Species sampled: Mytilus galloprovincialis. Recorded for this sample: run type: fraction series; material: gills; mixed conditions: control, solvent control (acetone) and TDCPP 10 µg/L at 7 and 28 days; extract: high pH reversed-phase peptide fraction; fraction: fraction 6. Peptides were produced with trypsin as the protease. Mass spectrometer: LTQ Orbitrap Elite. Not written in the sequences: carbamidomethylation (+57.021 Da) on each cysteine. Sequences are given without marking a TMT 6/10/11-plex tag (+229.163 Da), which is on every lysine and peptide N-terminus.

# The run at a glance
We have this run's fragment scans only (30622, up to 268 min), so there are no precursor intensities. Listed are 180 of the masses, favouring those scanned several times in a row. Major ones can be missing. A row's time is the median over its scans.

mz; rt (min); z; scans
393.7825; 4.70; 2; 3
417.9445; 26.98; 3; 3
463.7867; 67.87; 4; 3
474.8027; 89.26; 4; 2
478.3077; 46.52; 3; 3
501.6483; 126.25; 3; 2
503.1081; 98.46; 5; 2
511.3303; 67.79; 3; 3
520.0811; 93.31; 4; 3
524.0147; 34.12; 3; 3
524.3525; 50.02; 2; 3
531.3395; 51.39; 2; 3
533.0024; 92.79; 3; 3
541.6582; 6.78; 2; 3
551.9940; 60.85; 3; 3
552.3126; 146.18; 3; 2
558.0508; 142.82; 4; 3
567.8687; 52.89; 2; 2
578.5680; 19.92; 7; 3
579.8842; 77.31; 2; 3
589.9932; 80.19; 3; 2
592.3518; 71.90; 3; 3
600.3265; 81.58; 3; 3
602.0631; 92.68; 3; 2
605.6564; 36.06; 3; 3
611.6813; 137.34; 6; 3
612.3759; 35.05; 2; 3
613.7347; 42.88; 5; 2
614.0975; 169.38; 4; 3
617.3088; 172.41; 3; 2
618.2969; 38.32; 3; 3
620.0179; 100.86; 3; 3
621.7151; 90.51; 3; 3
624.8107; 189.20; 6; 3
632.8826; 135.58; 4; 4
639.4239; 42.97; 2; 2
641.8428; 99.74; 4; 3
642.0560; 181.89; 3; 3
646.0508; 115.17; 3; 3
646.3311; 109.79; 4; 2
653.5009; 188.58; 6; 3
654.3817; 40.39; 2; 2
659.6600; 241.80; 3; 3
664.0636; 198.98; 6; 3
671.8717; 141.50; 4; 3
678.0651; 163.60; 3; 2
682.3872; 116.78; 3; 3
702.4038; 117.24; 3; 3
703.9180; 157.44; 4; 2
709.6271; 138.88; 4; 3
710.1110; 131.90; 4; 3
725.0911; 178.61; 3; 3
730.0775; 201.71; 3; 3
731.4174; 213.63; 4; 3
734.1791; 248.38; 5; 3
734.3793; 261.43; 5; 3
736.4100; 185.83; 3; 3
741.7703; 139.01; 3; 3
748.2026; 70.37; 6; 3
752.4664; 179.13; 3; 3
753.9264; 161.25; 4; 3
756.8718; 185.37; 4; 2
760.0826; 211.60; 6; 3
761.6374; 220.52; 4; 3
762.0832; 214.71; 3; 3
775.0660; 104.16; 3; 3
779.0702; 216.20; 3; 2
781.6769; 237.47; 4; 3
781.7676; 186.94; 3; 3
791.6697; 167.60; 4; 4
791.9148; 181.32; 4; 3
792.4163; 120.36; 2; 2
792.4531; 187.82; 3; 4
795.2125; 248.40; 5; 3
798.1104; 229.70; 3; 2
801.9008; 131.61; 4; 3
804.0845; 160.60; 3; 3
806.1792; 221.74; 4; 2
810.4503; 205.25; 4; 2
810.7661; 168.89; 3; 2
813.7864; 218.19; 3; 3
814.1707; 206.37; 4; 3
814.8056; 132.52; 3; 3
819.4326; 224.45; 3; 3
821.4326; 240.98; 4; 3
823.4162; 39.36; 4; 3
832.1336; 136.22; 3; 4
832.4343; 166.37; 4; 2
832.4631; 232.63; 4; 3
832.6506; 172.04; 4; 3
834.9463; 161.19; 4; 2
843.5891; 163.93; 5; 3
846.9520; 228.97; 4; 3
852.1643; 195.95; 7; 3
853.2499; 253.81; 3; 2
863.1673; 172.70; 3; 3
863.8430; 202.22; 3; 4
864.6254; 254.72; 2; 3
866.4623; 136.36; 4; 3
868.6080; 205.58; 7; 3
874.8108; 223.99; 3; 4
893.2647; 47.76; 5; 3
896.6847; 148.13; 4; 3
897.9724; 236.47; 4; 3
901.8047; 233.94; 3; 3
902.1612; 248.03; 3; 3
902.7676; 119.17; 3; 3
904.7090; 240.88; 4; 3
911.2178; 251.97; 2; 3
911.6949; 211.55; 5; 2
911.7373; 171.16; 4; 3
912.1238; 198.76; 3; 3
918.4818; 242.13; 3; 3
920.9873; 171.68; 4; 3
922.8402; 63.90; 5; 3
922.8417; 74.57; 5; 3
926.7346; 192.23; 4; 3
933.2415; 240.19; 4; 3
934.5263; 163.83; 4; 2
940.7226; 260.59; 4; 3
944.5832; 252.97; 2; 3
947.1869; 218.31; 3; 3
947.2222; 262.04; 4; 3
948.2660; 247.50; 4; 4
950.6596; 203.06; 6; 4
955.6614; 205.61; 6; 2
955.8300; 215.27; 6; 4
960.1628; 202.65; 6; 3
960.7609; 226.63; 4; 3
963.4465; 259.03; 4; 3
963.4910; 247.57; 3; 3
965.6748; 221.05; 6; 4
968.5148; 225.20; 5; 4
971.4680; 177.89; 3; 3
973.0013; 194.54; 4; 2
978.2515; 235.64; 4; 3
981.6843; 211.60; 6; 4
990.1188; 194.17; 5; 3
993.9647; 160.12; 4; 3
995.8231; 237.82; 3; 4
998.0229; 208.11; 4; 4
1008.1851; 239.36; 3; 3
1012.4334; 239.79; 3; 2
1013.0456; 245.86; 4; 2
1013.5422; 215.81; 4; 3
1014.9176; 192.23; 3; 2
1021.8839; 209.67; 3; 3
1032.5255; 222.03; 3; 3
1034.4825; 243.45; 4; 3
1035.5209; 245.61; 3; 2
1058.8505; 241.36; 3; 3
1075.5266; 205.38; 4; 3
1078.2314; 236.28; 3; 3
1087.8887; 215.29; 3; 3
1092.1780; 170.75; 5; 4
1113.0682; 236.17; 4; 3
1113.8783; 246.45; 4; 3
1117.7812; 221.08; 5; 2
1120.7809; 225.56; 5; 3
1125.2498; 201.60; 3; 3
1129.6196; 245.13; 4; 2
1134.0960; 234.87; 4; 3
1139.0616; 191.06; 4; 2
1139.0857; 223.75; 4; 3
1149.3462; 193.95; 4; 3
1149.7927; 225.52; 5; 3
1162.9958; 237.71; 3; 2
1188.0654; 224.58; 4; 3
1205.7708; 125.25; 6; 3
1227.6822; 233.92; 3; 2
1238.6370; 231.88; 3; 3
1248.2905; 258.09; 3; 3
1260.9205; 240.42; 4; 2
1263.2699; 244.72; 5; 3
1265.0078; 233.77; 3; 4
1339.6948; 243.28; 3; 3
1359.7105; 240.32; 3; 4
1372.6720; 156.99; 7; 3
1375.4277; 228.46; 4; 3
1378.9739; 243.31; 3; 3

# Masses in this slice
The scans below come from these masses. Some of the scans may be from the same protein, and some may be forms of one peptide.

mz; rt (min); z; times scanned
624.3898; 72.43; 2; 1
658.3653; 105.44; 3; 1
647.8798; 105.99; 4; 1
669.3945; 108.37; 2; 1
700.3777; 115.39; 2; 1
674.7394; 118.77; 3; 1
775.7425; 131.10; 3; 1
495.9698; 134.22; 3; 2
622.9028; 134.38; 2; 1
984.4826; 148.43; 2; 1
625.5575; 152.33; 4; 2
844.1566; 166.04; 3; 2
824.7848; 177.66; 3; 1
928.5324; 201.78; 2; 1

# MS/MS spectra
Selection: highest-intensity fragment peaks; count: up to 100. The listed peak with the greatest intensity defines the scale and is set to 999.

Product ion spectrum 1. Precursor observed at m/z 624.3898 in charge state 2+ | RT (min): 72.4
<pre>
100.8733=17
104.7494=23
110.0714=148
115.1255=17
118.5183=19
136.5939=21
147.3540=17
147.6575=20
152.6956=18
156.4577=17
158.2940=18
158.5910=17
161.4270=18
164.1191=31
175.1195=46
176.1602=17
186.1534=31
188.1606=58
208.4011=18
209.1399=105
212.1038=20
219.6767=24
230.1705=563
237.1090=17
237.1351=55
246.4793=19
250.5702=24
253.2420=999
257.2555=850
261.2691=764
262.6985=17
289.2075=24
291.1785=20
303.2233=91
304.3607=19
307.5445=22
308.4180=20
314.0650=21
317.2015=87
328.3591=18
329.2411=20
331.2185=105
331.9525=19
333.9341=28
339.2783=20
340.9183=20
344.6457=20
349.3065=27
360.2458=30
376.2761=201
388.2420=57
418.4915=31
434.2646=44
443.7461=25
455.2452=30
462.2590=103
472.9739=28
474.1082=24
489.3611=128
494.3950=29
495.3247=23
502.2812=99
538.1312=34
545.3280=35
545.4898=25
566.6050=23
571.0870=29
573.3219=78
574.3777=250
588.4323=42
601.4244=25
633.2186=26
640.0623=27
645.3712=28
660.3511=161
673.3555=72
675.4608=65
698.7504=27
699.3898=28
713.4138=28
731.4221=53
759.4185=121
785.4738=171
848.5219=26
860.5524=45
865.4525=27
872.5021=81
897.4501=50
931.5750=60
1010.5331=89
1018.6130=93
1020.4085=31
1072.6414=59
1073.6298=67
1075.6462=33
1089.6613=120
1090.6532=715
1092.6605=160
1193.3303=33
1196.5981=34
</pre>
Top hit: SANASVLK
Estimated probability: 90%
Source protein: Rho GTPase-activating protein 8 (MGAL_10B034642, A0A8B6DT77)
Ions assigned: 230.1705 is intact tag; 376.2761 is y1; 660.3511 is b5; 489.3611 is y2; 759.4185 is b6; 502.2812 is b3; 317.2015 is b1; 872.5021 is b7; 573.3219 is b4; 675.4608 is y4; 931.5750 is y7; 388.2420 is b2; 731.4221 is a6; 860.5524 is y6; 588.4323 is y3; 545.3280 is a4; 360.2458 is a2; 289.2075 is a1

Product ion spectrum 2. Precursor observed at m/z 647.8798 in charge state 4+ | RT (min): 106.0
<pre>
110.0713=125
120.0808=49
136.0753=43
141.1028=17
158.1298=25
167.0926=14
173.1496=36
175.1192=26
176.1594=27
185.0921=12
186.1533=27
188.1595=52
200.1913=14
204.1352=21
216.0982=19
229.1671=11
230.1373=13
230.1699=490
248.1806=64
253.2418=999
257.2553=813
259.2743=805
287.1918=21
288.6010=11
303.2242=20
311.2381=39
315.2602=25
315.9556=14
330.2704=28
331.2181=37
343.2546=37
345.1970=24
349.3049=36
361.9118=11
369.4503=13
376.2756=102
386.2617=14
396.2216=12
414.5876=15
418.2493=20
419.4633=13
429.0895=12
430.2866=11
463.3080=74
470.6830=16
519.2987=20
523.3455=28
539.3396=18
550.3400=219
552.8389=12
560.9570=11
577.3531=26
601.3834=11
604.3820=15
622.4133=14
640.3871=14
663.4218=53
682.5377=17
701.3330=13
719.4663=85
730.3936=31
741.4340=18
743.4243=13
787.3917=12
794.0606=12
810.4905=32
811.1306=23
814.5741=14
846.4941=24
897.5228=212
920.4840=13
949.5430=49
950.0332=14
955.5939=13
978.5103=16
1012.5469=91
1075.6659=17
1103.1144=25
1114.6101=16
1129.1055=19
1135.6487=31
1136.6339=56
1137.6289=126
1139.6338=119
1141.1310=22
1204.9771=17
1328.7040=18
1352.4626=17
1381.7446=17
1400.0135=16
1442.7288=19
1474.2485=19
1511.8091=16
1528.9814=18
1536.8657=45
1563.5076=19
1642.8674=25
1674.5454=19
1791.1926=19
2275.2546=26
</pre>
Top hit: TSTIKDKDDSFLSSK
Estimated probability: 99%
Source protein: Mitochondria-eating protein (MGAL_10B062351, A0A8B6E8G2)
Ions assigned: 230.1699 is intact tag; 550.3400 is y3; 897.5228 is y6; 376.2756 is y1; 1012.5469 is y7; 463.3080 is y2; 663.4218 is y4; 120.0808 is imm F; 331.2181 is b1; 810.4905 is y5; 846.4941 is b9(2+); 303.2242 is a1; 418.2493 is b2; 519.2987 is b3; 552.8389 is b6(2+)

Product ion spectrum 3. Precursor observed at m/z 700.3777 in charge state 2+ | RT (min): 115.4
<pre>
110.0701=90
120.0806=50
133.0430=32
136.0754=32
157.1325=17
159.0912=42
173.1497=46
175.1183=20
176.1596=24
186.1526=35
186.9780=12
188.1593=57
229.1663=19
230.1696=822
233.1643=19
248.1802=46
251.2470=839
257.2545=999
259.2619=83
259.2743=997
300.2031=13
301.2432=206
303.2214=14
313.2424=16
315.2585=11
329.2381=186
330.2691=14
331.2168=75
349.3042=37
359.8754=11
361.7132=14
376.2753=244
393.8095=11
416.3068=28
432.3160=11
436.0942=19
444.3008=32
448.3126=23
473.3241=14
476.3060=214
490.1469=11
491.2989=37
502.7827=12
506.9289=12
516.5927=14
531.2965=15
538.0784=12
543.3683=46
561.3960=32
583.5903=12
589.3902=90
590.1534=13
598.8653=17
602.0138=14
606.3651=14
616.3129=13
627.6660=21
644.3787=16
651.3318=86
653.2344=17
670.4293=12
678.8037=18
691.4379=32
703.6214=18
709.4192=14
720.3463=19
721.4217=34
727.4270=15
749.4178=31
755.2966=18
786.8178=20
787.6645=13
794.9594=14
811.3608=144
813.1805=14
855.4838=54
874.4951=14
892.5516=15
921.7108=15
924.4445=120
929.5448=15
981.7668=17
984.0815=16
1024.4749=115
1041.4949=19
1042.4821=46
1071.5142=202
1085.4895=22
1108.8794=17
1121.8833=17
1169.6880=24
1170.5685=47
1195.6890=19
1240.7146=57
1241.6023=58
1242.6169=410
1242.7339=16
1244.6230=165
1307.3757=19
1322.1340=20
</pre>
Top hit: VFLCCDK
Estimated probability: 99%
Source protein: non-specific serine/threonine protein kinase (MGAL_10B009719, A0A8B6DTD9)
Ions assigned: 230.1696 is intact tag; 376.2753 is y1; 476.3060 is b2; 301.2432 is a1; 1071.5142 is y6; 329.2381 is b1; 811.3608 is y4; 924.4445 is y5; 1024.4749 is b6; 589.3902 is b3; 651.3318 is y3; 120.0806 is imm F; 491.2989 is y2; 721.4217 is a4; 133.0430 is imm C(cam); 561.3960 is a3; 749.4178 is b4; 448.3126 is a2; 436.0942 is internal CCD

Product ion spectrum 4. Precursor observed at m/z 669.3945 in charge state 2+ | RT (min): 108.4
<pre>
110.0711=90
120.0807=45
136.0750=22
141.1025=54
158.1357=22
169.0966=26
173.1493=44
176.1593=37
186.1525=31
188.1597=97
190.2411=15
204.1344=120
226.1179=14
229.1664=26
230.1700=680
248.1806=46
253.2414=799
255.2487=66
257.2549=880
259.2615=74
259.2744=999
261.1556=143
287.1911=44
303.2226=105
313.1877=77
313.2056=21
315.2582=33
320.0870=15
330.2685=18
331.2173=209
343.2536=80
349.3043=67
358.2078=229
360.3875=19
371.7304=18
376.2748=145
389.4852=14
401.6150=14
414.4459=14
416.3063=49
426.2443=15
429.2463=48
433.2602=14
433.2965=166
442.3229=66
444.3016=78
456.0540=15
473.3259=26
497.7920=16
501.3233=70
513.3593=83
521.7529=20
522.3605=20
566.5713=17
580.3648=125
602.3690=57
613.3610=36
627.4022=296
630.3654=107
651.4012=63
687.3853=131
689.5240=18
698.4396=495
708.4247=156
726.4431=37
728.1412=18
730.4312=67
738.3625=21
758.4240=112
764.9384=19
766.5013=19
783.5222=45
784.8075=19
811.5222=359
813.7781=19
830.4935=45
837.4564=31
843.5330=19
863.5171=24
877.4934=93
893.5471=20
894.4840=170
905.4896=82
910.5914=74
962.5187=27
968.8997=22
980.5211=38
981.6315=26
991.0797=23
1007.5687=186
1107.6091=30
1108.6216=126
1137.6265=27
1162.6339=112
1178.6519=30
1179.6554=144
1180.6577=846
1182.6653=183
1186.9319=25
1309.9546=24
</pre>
Top hit: TLGEGAFGK
Estimated probability: 99%
Source protein: non-specific serine/threonine protein kinase (MGAL_10B009719, A0A8B6DTD9)
Ions assigned: 230.1700 is intact tag; 331.2173 is b1; 1007.5687 is y8; 894.4840 is y7; 433.2965 is y2; 708.4247 is y5; 376.2748 is y1; 687.3853 is b5; 580.3648 is y3; 758.4240 is b6; 630.3654 is b4; 303.2226 is a1; 877.4934 is a7; 905.4896 is b7; 444.3016 is b2; 501.3233 is b3; 730.4312 is a6; 651.4012 is y4; 602.3690 is a4; 416.3063 is a2; 120.0807 is imm F; 962.5187 is b8; 473.3259 is a3

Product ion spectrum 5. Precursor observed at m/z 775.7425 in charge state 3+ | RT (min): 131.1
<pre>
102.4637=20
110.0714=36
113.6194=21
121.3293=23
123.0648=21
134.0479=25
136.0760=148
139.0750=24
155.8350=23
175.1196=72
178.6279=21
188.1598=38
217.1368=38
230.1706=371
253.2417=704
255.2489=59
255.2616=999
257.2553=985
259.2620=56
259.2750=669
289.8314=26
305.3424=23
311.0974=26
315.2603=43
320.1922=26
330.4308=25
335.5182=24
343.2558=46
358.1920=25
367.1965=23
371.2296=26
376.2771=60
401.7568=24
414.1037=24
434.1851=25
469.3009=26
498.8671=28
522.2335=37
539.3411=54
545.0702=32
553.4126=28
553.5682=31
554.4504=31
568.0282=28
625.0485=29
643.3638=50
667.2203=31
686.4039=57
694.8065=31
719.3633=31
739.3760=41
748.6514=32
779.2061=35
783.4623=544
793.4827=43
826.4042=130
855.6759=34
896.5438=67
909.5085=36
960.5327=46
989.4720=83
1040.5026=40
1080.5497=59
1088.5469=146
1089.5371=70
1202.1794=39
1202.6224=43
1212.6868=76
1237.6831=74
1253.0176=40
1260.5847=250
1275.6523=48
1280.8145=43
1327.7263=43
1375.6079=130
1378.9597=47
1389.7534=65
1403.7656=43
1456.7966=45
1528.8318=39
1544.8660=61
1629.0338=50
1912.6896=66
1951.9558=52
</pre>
Top hit: KSYLDGDVYSSLNSYR
Estimated probability: 90%
Source protein: Mitochondria-eating protein (MGAL_10B062351, A0A8B6E8G2)
Ions assigned: 230.1706 is intact tag; 1260.5847 is y11; 136.0760 is imm Y; 1088.5469 is y9; 826.4042 is y7; 1375.6079 is y12; 989.4720 is y8; 1237.6831 is b7; 175.1196 is y1; 739.3760 is y6; 522.2335 is y4-17

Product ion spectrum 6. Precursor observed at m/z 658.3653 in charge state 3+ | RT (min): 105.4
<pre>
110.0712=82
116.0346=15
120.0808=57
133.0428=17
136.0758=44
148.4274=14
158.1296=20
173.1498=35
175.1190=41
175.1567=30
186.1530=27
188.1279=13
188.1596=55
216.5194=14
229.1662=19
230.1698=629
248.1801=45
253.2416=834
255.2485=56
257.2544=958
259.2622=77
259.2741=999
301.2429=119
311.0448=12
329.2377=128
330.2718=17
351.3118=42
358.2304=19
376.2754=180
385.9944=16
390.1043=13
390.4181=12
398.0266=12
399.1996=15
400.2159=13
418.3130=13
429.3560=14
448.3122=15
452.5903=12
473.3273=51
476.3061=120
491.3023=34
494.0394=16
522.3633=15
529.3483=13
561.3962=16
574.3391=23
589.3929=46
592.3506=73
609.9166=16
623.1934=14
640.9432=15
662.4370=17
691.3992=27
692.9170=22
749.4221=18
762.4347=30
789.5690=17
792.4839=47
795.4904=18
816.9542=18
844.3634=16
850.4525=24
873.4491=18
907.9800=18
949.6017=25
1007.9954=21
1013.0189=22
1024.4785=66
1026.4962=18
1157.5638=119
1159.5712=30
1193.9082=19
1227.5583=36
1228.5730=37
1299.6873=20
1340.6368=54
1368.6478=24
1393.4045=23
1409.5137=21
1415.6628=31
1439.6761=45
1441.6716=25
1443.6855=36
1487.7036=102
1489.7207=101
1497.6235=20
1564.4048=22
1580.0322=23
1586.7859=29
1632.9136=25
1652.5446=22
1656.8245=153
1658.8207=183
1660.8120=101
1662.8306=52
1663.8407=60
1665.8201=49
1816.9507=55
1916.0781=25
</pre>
Relative to scan 3, the neutral mass is about 573.33 Da heavier. The peaks in common include scan 3's b1, b2, b3, b4, b6, y1 and y2.
Top hit: VFLCCDKTDK
Estimated probability: 90%
Source protein: non-specific serine/threonine protein kinase (MGAL_10B009719, A0A8B6DTD9)
Ions assigned: 230.1698 is intact tag; 376.2754 is y1; 329.2377 is b1; 476.3061 is b2; 301.2429 is a1; 592.3506 is y3; 1024.4785 is b6; 120.0808 is imm F; 589.3929 is b3; 491.3023 is y2; 949.6017 is y4; 574.3391 is y3-18; 749.4221 is b4; 133.0428 is imm C(cam); 561.3962 is a3; 448.3122 is a2

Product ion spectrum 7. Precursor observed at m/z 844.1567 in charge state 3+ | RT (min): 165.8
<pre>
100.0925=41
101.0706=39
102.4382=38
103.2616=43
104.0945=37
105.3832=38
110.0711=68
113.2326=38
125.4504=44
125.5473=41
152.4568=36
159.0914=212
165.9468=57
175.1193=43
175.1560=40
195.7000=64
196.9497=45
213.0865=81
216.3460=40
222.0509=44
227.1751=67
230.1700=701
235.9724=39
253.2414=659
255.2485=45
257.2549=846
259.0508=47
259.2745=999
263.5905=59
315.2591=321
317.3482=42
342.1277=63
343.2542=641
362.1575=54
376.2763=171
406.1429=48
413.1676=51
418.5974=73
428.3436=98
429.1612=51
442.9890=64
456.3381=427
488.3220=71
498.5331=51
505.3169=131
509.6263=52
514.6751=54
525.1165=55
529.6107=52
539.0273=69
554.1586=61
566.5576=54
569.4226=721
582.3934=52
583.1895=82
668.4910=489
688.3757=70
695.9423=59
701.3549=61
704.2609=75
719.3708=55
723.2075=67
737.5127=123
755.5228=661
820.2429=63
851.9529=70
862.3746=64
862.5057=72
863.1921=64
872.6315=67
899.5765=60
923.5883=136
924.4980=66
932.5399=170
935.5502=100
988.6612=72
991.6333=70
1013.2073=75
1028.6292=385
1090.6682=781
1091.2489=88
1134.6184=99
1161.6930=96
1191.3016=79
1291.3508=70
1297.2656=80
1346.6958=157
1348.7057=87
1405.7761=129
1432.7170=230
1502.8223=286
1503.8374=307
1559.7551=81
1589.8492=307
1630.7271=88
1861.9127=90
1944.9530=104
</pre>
Top hit: IILVSWSPDEAPMKEK
Estimated probability: 99%
Source protein: Cofilin (MGAL_10B014486, A0A8B6CVU1)
Ions assigned: 1090.6682 is y5; 569.4226 is b3; 230.1700 is intact tag; 755.5228 is b5; 343.2542 is b1; 668.4910 is b4; 456.3381 is b2; 1028.6292 is b7; 315.2591 is a1; 1503.8374 is y9+i; 1589.8492 is y10; 1502.8223 is y9; 159.0914 is imm W; 376.2763 is y1; 923.5883 is b6-18; 505.3169 is y2; 1405.7761 is y8; 737.5127 is b5-18; 428.3436 is a2; 213.0865 is internal PD; 227.1751 is internal IL; 342.1277 is internal PDE; 413.1676 is internal PDEA; 429.1612 is internal SPDE

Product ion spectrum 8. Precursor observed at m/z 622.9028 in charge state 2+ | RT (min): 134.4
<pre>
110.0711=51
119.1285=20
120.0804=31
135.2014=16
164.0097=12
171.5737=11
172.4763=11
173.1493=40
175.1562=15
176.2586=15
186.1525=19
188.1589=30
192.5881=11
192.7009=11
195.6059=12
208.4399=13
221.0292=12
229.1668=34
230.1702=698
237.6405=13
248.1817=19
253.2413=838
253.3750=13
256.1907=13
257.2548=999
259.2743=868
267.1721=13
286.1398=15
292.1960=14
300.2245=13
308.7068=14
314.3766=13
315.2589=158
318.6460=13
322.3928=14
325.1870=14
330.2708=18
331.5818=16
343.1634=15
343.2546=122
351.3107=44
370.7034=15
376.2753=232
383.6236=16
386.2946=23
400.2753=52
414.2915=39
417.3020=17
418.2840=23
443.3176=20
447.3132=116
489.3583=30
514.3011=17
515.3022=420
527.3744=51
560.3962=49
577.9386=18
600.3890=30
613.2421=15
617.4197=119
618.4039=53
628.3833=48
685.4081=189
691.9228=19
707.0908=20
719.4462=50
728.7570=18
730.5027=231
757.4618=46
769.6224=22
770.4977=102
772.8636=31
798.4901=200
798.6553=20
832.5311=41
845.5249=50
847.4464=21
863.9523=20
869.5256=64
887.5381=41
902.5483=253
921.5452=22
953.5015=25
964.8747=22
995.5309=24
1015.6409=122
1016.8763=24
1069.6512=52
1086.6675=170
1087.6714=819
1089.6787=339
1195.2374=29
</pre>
Top hit: LGDLGLAK
Estimated probability: 98%
Source protein: non-specific serine/threonine protein kinase (MGAL_10B009719, A0A8B6DTD9)
Ions assigned: 230.1702 is intact tag; 515.3022 is b3; 902.5483 is y7; 376.2753 is y1; 730.5027 is y5; 798.4901 is b6; 685.4081 is b5; 315.2589 is a1; 343.2546 is b1; 617.4197 is y4; 447.3132 is y2; 770.4977 is a6; 869.5256 is b7; 400.2753 is b2; 845.5249 is y6; 560.3962 is y3; 628.3833 is b4; 600.3890 is y4-17; 286.1398 is internal GDL; 343.1634 is internal GDLG

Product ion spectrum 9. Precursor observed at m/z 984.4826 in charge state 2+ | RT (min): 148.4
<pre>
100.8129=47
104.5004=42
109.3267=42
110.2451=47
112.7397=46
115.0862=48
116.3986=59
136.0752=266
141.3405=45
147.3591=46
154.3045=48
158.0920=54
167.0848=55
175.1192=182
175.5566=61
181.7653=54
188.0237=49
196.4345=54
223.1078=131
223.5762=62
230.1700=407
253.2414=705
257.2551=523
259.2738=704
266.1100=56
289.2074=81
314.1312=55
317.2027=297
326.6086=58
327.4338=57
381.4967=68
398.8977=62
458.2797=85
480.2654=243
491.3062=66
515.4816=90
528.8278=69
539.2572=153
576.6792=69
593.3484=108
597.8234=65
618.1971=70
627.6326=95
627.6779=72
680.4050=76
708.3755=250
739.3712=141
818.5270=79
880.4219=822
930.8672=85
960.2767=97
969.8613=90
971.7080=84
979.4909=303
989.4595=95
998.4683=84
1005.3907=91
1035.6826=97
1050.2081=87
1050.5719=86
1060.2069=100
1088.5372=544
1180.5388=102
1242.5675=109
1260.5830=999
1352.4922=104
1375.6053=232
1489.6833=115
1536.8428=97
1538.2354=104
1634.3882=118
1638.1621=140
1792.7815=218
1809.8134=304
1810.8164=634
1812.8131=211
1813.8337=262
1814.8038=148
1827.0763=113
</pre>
Against scan 5, the neutral mass is about 357.26 Da lighter. Shared peaks include scan 5's y1, y6, y8, y9, y11 and y12. Moved by the same mass: scan 5's b7 to 880.4219 (b6 here).
Top hit: SYLDGDVYSSLNSYR
Estimated probability: 99%
Source protein: Mitochondria-eating protein (MGAL_10B062351, A0A8B6E8G2)
Ions assigned: 1260.5830 is y11; 880.4219 is b6; 1088.5372 is y9; 230.1700 is intact tag; 979.4909 is b7; 317.2027 is b1; 136.0752 is imm Y; 708.3755 is b4; 480.2654 is b2; 1375.6053 is y12; 175.1192 is y1; 539.2572 is y4; 739.3712 is y6; 1242.5675 is y11-18; 593.3484 is b3; 989.4595 is y8; 289.2074 is a1; 158.0920 is y1-17

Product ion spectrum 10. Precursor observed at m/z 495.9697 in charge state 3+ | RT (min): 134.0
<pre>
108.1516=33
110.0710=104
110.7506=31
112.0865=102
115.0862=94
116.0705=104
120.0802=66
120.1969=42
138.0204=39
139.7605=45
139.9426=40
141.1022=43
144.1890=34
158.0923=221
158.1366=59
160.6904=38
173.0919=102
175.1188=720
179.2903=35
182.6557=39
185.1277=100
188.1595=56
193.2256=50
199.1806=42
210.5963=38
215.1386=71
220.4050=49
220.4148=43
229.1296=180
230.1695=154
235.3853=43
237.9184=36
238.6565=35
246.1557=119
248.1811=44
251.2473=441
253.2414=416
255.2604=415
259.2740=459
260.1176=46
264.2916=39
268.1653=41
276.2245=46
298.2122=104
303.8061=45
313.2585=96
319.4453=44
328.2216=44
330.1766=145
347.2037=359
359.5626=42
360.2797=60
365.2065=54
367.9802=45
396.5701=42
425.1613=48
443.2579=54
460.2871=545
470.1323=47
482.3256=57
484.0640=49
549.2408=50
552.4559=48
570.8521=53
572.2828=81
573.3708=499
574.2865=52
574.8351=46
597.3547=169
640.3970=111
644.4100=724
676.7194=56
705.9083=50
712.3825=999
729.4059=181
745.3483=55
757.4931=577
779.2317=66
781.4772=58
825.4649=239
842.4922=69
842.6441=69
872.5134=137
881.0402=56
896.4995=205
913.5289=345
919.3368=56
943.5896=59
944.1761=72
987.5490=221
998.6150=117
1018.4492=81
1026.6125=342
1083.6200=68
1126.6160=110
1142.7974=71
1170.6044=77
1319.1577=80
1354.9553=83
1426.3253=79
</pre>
Top hit: LRDDIALLTAR
Estimated probability: 99%
Source protein: Mitochondria-eating protein (MGAL_10B062351, A0A8B6E8G2)
Ions assigned: 712.3825 is b4-17; 644.4100 is y6; 175.1188 is y1; 757.4931 is y7; 460.2871 is y4; 573.3708 is y5; 347.2037 is y3; 913.5289 is b6; 1026.6125 is b7; 825.4649 is b5-17; 987.5490 is y9; 158.0923 is y1-17; 896.4995 is b6-17; 729.4059 is b4; 229.1296 is y2-17; 597.3547 is b3-17; 230.1695 is intact tag; 330.1766 is y3-17; 872.5134 is y8; 246.1557 is y2; 998.6150 is a7; 1126.6160 is y10-17; 298.2122 is internal IAL; 112.0865 is imm R-17; 173.0919 is internal TA; 185.1277 is internal IA; 215.1386 is internal LT; 842.4922 is b5; 482.3256 is b2-17; 365.2065 is b4(2+); 443.2579 is y4-17; 328.2216 is internal LLT

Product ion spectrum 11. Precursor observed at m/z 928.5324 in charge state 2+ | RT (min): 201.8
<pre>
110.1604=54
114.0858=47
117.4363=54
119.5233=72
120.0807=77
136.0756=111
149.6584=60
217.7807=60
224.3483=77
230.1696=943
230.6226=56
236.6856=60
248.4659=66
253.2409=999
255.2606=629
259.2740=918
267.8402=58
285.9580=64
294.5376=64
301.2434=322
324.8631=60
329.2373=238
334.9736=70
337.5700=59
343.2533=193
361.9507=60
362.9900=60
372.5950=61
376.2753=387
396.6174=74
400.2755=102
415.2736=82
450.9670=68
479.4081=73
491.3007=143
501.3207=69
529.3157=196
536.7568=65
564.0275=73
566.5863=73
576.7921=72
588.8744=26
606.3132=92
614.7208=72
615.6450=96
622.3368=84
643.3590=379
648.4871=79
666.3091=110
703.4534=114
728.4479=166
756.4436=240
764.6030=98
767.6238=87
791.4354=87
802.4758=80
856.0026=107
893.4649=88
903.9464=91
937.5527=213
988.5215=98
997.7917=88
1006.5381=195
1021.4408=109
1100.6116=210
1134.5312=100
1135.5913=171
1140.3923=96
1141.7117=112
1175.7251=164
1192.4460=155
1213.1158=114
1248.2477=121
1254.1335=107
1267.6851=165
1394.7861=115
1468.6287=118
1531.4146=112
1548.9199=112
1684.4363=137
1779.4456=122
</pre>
Top hit: VAENLYSFLVDK
Estimated probability: 99%
Source protein: Uncharacterized protein (MGAL_10B029697, A0A8B6GZK4)
Ions assigned: 230.1696 is intact tag; 376.2753 is y1; 643.3590 is b4; 301.2434 is a1; 756.4436 is b5; 329.2373 is b1; 937.5527 is y6; 1100.6116 is y7; 529.3157 is b3; 1006.5381 is b7; 1135.5913 is b8-18; 728.4479 is a5; 491.3007 is y2; 703.4534 is y4; 136.0756 is imm Y; 400.2755 is b2; 988.5215 is b7-18; 120.0807 is imm F; 501.3207 is a3

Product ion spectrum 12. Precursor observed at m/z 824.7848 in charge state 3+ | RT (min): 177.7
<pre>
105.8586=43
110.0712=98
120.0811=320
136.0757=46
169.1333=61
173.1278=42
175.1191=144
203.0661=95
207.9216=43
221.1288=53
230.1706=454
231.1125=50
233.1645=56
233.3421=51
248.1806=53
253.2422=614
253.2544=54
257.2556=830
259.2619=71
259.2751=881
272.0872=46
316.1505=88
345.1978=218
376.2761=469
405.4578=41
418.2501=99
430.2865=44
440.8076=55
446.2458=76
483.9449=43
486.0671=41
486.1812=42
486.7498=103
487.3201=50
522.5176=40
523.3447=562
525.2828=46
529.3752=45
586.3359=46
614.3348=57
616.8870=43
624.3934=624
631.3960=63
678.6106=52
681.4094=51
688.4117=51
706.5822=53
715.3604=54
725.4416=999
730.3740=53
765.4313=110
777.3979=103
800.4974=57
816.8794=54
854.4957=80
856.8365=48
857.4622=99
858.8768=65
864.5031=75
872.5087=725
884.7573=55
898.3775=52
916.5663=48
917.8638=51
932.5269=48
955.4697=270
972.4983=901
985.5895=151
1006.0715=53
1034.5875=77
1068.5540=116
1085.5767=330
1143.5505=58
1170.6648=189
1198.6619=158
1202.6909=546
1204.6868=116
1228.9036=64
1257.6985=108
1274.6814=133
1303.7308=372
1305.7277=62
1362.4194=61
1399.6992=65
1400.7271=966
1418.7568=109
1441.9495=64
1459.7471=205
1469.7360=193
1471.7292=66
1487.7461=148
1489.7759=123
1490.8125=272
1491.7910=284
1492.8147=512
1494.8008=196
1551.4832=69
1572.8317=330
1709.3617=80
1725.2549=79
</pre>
Top hit: TRPSADDILSDSLFTTFK
Estimated probability: 99%
Source protein: non-specific serine/threonine protein kinase (MGAL_10B009719, A0A8B6DTD9)
Ions assigned: 725.4416 is y4; 1400.7271 is b11; 972.4983 is b7; 872.5087 is y5; 624.3934 is y3; 523.3447 is y2; 376.2761 is y1; 230.1706 is intact tag; 1085.5767 is b8; 120.0811 is imm F; 955.4697 is b7-17; 1469.7360 is b12-18; 1170.6648 is a9; 1198.6619 is b9; 985.5895 is y6; 1487.7461 is b12; 1274.6814 is y9; 1068.5540 is b8-17; 486.7498 is b7(2+); 857.4622 is b6; 203.0661 is internal SD; 316.1505 is internal LSD; 854.4957 is y5-18; 487.3201 is b2; 486.1812 is internal PSADD

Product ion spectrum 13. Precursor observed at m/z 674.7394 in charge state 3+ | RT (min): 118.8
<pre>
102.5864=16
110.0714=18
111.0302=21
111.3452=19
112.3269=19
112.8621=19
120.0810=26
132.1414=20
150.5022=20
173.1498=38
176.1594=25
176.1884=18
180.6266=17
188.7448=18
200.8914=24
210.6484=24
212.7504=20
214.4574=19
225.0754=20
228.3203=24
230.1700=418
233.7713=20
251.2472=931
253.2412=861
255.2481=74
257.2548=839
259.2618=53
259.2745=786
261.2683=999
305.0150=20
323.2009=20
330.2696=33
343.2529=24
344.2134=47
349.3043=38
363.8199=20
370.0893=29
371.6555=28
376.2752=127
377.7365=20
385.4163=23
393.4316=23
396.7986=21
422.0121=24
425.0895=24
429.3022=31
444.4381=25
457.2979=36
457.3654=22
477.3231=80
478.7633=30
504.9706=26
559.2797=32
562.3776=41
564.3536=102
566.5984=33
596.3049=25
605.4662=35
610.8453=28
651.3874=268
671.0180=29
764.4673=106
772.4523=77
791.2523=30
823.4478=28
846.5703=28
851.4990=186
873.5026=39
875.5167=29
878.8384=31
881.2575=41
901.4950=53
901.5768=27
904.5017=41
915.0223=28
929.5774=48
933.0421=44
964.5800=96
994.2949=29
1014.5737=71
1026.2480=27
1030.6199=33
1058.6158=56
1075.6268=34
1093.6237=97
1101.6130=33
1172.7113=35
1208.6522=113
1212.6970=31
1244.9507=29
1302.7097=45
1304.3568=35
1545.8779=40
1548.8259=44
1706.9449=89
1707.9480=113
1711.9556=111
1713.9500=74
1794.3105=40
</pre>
Top hit: NLKDELSLSSTK
Estimated probability: 99%
Source protein: Mitochondria-eating protein (MGAL_10B062351, A0A8B6E8G2)
Ions assigned: 230.1700 is intact tag; 651.3874 is y4; 851.4990 is y6; 376.2752 is y1; 1208.6522 is y9; 764.4673 is y5; 564.3536 is y3; 1093.6237 is y8; 964.5800 is y7; 477.3231 is y2; 1058.6158 is b5; 929.5774 is b4; 344.2134 is b1; 1545.8779 is b10; 457.2979 is b2; 1075.6268 is y8-18; 1030.6199 is a5; 429.3022 is a2; 901.5768 is a4

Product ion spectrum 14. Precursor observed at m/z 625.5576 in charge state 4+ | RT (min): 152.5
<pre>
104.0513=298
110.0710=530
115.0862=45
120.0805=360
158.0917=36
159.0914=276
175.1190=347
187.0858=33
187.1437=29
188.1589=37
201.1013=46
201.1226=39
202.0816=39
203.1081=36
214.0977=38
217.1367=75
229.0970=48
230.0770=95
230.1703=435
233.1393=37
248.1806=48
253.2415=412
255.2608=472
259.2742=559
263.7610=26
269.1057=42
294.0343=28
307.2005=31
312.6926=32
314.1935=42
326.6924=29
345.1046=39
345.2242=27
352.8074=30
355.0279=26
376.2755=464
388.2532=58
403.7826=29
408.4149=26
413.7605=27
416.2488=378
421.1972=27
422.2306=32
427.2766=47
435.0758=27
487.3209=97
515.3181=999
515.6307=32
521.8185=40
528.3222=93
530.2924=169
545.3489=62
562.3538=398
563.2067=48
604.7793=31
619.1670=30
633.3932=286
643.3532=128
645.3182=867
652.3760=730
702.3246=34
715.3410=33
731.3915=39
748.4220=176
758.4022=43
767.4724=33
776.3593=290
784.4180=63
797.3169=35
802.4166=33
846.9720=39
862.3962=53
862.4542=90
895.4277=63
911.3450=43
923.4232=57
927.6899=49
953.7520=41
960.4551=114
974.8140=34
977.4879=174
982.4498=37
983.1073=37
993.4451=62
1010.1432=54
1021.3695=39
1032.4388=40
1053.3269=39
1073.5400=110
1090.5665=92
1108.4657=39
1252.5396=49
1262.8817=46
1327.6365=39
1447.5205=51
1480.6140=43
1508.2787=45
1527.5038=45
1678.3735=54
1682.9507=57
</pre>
Top hit: WNDMFSQDRLDAMDTLRR
Estimated probability: 99%
Source protein: Mitochondria-eating protein (MGAL_10B062351, A0A8B6E8G2)
Ions assigned: 645.3182 is b3; 230.1703 is intact tag; 416.2488 is b1; 120.0805 is imm F; 175.1190 is y1; 104.0513 is imm M; 776.3593 is b4; 159.0914 is imm W; 977.4879 is y8; 530.2924 is b2; 643.3532 is y5-17; 960.4551 is y8-17; 1073.5400 is y9-17; 528.3222 is y4-17; 1090.5665 is y9; 862.4542 is y7; 895.4277 is a5; 545.3489 is y4; 388.2532 is a1; 923.4232 is b5; 427.2766 is y3-17; 314.1935 is y2-17; 158.0917 is y1-17

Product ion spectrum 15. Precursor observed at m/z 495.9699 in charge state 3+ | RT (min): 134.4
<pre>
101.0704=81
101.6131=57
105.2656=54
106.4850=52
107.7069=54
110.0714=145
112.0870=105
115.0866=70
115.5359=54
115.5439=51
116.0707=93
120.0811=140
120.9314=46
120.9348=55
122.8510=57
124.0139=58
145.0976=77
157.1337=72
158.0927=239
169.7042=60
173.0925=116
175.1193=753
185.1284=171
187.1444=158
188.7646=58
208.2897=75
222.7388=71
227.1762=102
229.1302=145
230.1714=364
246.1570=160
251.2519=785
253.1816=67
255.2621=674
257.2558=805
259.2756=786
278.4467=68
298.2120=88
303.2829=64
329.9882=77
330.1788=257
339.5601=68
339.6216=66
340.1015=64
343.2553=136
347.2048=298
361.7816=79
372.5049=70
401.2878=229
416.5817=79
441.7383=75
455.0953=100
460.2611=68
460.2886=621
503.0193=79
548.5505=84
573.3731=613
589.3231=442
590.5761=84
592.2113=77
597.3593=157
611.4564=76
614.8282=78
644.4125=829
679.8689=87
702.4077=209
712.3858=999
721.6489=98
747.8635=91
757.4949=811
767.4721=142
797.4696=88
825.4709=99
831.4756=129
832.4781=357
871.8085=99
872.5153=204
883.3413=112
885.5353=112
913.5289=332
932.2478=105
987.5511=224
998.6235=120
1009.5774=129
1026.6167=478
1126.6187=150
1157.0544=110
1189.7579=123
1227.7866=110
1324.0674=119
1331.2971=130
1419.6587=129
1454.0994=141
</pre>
The same precursor as scan 10 and at about the same time. Shared peaks include that scan's y2, y3, y4, y5, y6, y7, y8 and y9.
Top hit: LRDDIALLTAR
Estimated probability: 99%
Source protein: Mitochondria-eating protein (MGAL_10B062351, A0A8B6E8G2)
Ions assigned: 712.3858 is b4-17; 644.4125 is y6; 757.4949 is y7; 175.1193 is y1; 460.2886 is y4; 573.3731 is y5; 1026.6167 is b7; 230.1714 is intact tag; 913.5289 is b6; 347.2048 is y3; 330.1788 is y3-17; 158.0927 is y1-17; 987.5511 is y9; 872.5153 is y8; 185.1284 is internal IA; 246.1570 is y2; 597.3593 is b3-17; 1126.6187 is y10-17; 229.1302 is y2-17; 343.2553 is b1; 998.6235 is a7; 173.0925 is internal TA; 885.5353 is a6; 112.0870 is imm R-17; 227.1762 is internal LL; 825.4709 is b5-17; 298.2120 is internal IAL; 145.0976 is internal TA-28; 157.1337 is internal IA-28

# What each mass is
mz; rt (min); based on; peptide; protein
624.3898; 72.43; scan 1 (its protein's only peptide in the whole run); SANASVLK; Rho GTPase-activating protein 8 (A0A8B6DT77) (rests on one peptide)
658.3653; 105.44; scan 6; VFLCCDKTDK; non-specific serine/threonine protein kinase (A0A8B6DTD9)
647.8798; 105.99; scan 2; TSTIKDKDDSFLSSK; Mitochondria-eating protein (A0A8B6E8G2)
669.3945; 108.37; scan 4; TLGEGAFGK; non-specific serine/threonine protein kinase (A0A8B6DTD9)
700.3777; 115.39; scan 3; VFLCCDK; non-specific serine/threonine protein kinase (A0A8B6DTD9)
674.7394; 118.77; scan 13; NLKDELSLSSTK; Mitochondria-eating protein (A0A8B6E8G2)
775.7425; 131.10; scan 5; KSYLDGDVYSSLNSYR; Mitochondria-eating protein (A0A8B6E8G2)
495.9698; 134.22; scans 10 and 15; LRDDIALLTAR; Mitochondria-eating protein (A0A8B6E8G2)
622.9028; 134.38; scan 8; LGDLGLAK; non-specific serine/threonine protein kinase (A0A8B6DTD9)
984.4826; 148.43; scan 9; SYLDGDVYSSLNSYR; Mitochondria-eating protein (A0A8B6E8G2)
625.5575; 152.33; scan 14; WNDMFSQDRLDAMDTLRR; Mitochondria-eating protein (A0A8B6E8G2)
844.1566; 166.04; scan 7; IILVSWSPDEAPMKEK; Cofilin (A0A8B6CVU1)
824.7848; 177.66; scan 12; TRPSADDILSDSLFTTFK; non-specific serine/threonine protein kinase (A0A8B6DTD9)
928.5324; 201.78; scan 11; VAENLYSFLVDK; Uncharacterized protein (A0A8B6GZK4)

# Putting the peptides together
- Scans 2, 5, 9, 10, 13, 14 and 15: 6 peptides of Mitochondria-eating protein (MGAL_10B062351, A0A8B6E8G2). These scans cover residues 203-213, 220-234, 270-297 and 324-341 of its 809 residues.
- Scans 3, 4, 6, 8 and 12: 5 peptides of non-specific serine/threonine protein kinase (MGAL_10B009719, A0A8B6DTD9). These scans cover residues 15-33, 152-159 and 273-290 of its 536 residues.